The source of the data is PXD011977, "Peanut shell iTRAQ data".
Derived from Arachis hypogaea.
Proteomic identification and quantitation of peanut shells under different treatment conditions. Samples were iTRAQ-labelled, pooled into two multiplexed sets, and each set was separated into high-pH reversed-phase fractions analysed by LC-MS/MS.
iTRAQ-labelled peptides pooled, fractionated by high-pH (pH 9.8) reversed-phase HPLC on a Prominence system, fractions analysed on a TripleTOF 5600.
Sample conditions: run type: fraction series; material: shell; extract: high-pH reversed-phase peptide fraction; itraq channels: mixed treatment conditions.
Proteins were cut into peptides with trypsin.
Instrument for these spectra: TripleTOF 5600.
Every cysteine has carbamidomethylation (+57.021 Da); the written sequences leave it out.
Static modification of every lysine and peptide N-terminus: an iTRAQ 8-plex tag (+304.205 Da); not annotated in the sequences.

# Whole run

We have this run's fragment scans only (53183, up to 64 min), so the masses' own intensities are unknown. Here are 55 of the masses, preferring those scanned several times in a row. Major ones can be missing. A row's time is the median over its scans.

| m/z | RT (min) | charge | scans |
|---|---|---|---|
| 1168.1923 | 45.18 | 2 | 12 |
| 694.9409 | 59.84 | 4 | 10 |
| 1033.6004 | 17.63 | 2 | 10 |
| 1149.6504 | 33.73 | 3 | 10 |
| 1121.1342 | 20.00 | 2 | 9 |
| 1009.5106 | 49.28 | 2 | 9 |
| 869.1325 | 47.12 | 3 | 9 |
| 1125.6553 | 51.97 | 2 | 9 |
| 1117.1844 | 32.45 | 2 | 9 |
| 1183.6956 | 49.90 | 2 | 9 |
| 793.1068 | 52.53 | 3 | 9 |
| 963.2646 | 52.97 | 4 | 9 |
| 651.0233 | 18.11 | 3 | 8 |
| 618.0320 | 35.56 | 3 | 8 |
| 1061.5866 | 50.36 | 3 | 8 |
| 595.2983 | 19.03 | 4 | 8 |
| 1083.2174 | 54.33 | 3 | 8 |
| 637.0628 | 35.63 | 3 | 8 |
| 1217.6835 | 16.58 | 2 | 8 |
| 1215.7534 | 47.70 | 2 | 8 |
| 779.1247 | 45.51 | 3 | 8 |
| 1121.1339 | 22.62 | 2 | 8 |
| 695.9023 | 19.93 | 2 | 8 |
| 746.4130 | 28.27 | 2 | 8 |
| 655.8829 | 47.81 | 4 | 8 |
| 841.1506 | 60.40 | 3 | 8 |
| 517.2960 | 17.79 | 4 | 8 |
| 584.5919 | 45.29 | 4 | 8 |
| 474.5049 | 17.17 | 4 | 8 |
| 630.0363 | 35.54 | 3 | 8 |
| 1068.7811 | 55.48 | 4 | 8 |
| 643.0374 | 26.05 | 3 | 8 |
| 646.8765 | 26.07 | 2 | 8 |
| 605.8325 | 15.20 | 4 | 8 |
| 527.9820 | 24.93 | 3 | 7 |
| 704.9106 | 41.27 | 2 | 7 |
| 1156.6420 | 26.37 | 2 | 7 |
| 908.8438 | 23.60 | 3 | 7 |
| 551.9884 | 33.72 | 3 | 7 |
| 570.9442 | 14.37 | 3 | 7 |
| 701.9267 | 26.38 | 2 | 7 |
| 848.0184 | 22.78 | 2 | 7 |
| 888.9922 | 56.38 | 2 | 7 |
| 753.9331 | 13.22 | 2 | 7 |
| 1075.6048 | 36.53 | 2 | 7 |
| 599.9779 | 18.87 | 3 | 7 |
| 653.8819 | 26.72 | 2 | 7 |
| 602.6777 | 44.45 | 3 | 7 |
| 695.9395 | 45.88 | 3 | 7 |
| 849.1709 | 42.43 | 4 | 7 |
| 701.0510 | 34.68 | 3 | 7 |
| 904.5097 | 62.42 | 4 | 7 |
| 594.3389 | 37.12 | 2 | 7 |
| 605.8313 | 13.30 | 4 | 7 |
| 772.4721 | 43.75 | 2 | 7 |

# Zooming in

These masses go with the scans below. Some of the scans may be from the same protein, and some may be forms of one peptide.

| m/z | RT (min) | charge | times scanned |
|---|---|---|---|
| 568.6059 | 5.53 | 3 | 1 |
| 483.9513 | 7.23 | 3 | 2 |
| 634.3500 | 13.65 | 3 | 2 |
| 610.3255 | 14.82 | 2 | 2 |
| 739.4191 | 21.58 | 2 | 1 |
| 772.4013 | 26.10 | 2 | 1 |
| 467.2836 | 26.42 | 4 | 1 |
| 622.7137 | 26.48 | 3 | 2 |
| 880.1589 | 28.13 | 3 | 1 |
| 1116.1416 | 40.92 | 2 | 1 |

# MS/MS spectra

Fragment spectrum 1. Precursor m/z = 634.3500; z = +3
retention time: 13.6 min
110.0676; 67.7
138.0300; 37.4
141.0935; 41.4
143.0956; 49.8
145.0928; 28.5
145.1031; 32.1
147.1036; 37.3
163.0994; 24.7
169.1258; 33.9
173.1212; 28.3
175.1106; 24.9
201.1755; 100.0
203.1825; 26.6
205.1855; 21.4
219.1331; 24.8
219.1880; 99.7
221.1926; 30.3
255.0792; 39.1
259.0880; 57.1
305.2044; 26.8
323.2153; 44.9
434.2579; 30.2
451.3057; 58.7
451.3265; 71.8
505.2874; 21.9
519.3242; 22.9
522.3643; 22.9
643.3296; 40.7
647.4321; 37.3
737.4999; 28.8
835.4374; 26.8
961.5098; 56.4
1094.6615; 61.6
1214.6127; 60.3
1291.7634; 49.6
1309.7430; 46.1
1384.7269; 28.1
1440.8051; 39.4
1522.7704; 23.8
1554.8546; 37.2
Peptide: KIEDGGTMNQSI (prob. 99%)
Annotation: 219.1331 is y_2, 737.4999 is b_1, 1094.6615 is b_4, 1291.7634 is b_7-18, 1309.7430 is b_7, 1440.8051 is b_8, 1554.8546 is b_9

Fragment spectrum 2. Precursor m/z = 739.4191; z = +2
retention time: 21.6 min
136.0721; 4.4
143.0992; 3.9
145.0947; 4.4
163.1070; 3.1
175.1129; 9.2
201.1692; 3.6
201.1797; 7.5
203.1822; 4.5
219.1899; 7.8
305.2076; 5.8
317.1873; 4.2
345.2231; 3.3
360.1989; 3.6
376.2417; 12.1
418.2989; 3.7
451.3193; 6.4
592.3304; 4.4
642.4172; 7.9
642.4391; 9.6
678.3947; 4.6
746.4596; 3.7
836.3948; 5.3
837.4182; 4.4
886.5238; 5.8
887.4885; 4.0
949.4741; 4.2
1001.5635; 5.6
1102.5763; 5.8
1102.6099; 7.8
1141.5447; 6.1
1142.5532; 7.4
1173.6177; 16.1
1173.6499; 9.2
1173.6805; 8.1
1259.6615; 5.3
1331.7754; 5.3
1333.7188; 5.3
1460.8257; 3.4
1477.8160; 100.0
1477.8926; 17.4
Peptide: ATDEDLIAGIR (prob. 90%)
Annotation: 345.2231 is y_3, 592.3304 is b_3, 642.4391 is y_6, 836.3948 is b_5, 949.4741 is b_6, 1102.5763 is y_10, 1477.8160 is parent

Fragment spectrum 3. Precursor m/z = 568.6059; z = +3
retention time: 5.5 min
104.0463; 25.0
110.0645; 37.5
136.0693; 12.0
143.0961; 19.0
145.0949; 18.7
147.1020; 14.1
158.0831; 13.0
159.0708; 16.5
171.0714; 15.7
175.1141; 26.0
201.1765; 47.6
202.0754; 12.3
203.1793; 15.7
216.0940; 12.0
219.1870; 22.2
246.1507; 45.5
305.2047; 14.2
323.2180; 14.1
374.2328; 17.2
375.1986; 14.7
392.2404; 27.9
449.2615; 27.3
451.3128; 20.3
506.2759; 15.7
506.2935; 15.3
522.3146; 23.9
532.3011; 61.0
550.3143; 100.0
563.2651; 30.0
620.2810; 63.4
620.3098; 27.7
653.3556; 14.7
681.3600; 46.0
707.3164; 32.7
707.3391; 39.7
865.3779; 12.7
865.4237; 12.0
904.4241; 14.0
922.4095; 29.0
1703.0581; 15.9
Peptide: SGTMTGGTSGGMEAR (prob. 99%)
Annotation: 375.1986 is y_3, 392.2404 is b_1, 449.2615 is b_2, 522.3146 is a_3, 532.3011 is b_3-18, 550.3143 is b_3, 563.2651 is y_5, 620.2810 is y_6, 653.3556 is a_4, 681.3600 is b_4, 707.3164 is y_7, 865.3779 is y_9, 922.4095 is y_10

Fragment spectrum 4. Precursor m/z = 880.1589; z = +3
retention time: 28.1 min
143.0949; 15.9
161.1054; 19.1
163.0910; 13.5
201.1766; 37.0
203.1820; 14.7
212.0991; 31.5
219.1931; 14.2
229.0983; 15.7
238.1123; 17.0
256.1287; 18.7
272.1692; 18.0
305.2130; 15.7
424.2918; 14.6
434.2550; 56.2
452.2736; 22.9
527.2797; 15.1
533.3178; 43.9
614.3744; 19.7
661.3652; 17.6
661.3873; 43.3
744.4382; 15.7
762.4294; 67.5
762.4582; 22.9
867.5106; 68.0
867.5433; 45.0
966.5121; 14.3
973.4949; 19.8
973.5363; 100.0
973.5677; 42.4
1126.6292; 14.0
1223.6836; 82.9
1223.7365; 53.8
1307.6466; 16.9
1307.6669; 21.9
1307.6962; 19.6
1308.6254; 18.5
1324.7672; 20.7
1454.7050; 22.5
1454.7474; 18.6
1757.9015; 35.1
Peptide: EVQTPNPMLTPSATPGVAGLTPR (prob. 90%)
Annotation: 256.1287 is internal-PSA, 272.1692 is y_2, 305.2130 is whole tag, 434.2550 is b_1, 533.3178 is b_2, 614.3744 is y_6, 661.3873 is b_3, 744.4382 is b_4-18, 762.4294 is b_4, 867.5106 is y_9, 973.5363 is b_6, 1126.6292 is y_12, 1223.6836 is y_13, 1307.6962 is y_14-17

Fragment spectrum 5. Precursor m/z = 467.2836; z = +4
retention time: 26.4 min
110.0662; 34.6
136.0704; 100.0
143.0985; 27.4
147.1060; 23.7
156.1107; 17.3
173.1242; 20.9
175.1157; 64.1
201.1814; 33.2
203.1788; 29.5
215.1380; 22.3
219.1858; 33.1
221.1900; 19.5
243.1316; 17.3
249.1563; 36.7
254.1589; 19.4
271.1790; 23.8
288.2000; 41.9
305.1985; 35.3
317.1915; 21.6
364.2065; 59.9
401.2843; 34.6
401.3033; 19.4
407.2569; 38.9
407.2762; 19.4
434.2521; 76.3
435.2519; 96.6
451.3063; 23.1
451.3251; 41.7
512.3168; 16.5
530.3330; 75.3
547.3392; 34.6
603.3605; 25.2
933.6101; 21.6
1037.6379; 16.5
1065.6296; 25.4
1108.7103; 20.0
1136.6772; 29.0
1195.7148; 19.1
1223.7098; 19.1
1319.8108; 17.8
Peptide: ELPRPPAASLELIR (prob. 99%)
Annotation: 175.1157 is y_1, 271.1790 is y_2-17, 288.2000 is y_2, 401.2843 is y_3, 434.2521 is b_1, 512.3168 is y_4-18, 530.3330 is y_4, 547.3392 is b_2, 603.3605 is b_9-18^2+, 1037.6379 is a_7, 1065.6296 is b_7, 1136.6772 is b_8, 1223.7098 is b_9

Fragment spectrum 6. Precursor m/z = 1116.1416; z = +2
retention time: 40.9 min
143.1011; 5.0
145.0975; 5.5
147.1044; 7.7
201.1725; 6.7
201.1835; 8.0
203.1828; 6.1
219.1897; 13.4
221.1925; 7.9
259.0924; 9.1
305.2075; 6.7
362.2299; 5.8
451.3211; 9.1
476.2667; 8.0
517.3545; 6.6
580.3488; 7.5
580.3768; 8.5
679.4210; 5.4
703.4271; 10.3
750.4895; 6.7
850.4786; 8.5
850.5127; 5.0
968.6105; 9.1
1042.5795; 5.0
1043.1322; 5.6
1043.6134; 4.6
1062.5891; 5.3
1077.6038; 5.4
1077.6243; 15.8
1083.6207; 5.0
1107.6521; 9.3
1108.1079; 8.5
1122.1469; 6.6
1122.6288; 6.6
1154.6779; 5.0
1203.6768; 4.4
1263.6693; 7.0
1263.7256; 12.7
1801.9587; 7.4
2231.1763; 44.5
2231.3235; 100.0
Peptide: GNLNFNIADAFAVKE (prob. 90%)
Annotation: 362.2299 is b_1, 679.4210 is y_3, 850.4786 is b_5, 1042.5795 is b_14^2+, 1077.6038 is b_7, 1263.6693 is b_9

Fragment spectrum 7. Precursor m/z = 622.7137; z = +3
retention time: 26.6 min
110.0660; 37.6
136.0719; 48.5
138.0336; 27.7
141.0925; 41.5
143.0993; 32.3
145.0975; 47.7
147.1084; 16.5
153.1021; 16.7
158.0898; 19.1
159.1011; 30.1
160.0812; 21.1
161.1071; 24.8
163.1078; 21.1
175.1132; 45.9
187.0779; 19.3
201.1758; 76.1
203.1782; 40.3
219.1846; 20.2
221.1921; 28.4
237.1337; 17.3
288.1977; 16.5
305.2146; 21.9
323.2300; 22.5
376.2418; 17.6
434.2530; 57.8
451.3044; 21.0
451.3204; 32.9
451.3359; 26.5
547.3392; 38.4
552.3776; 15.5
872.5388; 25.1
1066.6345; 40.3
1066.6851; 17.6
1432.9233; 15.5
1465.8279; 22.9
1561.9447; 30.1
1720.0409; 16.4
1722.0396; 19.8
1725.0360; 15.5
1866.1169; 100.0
Same neutral mass as scan 5, at another charge and at about the same time. Recurring here: scan 5's b_1, b_2 and y_2.
Peptide: ELPRPPAASLELIR (prob. 90%)
Annotation: 158.0898 is y_1-17, 288.1977 is y_2, 305.2146 is whole tag, 434.2530 is b_1, 547.3392 is b_2, 1066.6345 is y_10, 1465.8279 is b_11, 1866.1169 is parent

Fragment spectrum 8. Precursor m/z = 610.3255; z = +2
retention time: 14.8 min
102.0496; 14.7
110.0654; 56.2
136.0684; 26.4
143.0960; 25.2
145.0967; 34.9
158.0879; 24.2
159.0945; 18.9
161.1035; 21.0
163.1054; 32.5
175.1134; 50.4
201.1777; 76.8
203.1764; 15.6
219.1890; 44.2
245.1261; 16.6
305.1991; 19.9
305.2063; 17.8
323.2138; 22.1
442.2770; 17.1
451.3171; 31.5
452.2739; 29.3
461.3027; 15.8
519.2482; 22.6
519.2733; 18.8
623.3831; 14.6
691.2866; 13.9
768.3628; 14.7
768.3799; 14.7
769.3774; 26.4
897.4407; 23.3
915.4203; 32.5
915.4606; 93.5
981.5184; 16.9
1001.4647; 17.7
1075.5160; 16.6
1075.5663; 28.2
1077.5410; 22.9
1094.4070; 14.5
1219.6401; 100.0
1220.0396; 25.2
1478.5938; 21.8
Peptide: FGFSASGSR (prob. 35%)
Annotation: 245.1261 is y_2-17, 452.2739 is b_1, 768.3628 is y_8, 1219.6401 is parent

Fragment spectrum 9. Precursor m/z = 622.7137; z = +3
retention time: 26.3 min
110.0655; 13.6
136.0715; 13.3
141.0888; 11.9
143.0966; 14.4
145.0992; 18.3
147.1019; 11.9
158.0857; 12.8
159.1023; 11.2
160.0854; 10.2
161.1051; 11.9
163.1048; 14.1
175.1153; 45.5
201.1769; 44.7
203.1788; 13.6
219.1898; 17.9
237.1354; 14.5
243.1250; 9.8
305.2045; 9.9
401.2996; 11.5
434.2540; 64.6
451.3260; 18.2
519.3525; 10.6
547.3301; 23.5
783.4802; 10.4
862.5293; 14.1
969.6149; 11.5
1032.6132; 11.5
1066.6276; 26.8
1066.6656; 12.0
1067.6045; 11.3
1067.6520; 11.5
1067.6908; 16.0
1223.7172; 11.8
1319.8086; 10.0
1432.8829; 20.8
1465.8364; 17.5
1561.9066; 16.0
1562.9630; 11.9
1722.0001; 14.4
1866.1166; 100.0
The same precursor as scan 7 and at about the same time. Recurring here: that scan's b_1, b_2, b_11 and y_10.
Peptide: ELPRPPAASLELIR (prob. 90%)
Annotation: 434.2540 is b_1, 519.3525 is a_2, 547.3301 is b_2, 783.4802 is b_4-17, 1066.6276 is y_10, 1223.7172 is b_9, 1432.8829 is y_13, 1465.8364 is b_11, 1561.9066 is b_12-17, 1866.1166 is parent

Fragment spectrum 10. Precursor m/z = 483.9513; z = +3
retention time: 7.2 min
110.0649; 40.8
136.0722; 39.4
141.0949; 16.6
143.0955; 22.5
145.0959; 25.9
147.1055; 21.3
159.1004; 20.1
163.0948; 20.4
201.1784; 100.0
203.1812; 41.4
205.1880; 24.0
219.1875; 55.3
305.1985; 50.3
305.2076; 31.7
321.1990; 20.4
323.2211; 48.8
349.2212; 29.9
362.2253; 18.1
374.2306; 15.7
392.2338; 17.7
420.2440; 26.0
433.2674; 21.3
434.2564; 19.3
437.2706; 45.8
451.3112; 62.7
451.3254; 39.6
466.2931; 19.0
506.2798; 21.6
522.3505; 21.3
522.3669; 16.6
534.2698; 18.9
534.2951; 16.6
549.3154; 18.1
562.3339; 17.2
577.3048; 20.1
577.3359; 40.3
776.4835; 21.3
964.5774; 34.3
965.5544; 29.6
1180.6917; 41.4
Peptide: SGQPPDLK (prob. 90%)
Annotation: 437.2706 is y_5^2+, 451.3112 is y_1, 577.3359 is b_3, 776.4835 is y_4

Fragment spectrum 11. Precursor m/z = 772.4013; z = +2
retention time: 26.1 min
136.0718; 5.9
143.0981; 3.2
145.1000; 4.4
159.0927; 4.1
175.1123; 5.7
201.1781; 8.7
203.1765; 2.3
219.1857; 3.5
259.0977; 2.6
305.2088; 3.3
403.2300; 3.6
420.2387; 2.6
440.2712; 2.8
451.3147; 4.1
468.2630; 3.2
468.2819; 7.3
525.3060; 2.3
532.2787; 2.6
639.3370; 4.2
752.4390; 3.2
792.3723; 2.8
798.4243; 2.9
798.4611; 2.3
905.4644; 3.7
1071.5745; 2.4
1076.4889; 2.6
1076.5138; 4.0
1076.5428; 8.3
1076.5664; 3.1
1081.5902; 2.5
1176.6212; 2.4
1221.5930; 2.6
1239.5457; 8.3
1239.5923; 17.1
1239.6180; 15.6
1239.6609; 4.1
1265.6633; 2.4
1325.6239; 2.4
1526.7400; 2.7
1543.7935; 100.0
Peptide: YGNLMEEVER (prob. 90%)
Annotation: 403.2300 is y_3, 468.2819 is b_1, 525.3060 is b_2, 532.2787 is y_4, 639.3370 is b_3, 752.4390 is b_4, 792.3723 is y_6, 905.4644 is y_7, 1076.5138 is y_9, 1543.7935 is parent

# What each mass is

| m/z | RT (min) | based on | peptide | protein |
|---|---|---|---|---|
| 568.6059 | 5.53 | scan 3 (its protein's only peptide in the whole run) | SGTMTGGTSGGMEAR | Structural maintenance of chromosomes protein (A0A445AEY8) (rests on one peptide) |
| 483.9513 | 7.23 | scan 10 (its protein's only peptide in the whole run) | SGQPPDLK | Small nuclear ribonucleoprotein G (A0A445B1U5) (rests on one peptide) |
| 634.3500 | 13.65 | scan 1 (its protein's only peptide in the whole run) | KIEDGGTMNQSI | FYVE-type domain-containing protein (A0A445EPE4) (rests on one peptide) |
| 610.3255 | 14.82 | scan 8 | FGFSASGSR (only a guess) | a variant or close relative of Legume lectin domain-containing protein (A0A445BCS4), if the peptide is right |
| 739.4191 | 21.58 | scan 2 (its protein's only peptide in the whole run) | ATDEDLIAGIR | BSD domain-containing protein (A0A445ESZ7) (rests on one peptide) |
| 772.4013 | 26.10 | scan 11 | YGNLMEEVER | Cell division cycle 5-like protein (A0A445AID6) |
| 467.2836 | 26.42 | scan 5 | ELPRPPAASLELIR | Cell division cycle 5-like protein (A0A445AID6) |
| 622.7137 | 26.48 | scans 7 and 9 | ELPRPPAASLELIR | Cell division cycle 5-like protein (A0A445AID6) |
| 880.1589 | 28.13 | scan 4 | EVQTPNPMLTPSATPGVAGLTPR | Cell division cycle 5-like protein (A0A445AID6) |
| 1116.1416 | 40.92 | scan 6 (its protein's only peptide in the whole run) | GNLNFNIADAFAVKE | non-specific serine/threonine protein kinase (A0A444XT22) (rests on one peptide) |

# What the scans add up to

- Scans 4, 5, 7, 9 and 11: 3 peptides of Cell division cycle 5-like protein (Ahy_B02g060369, A0A445AID6). These scans cover residues 403-425, 539-552 and 786-795 of its 969 residues.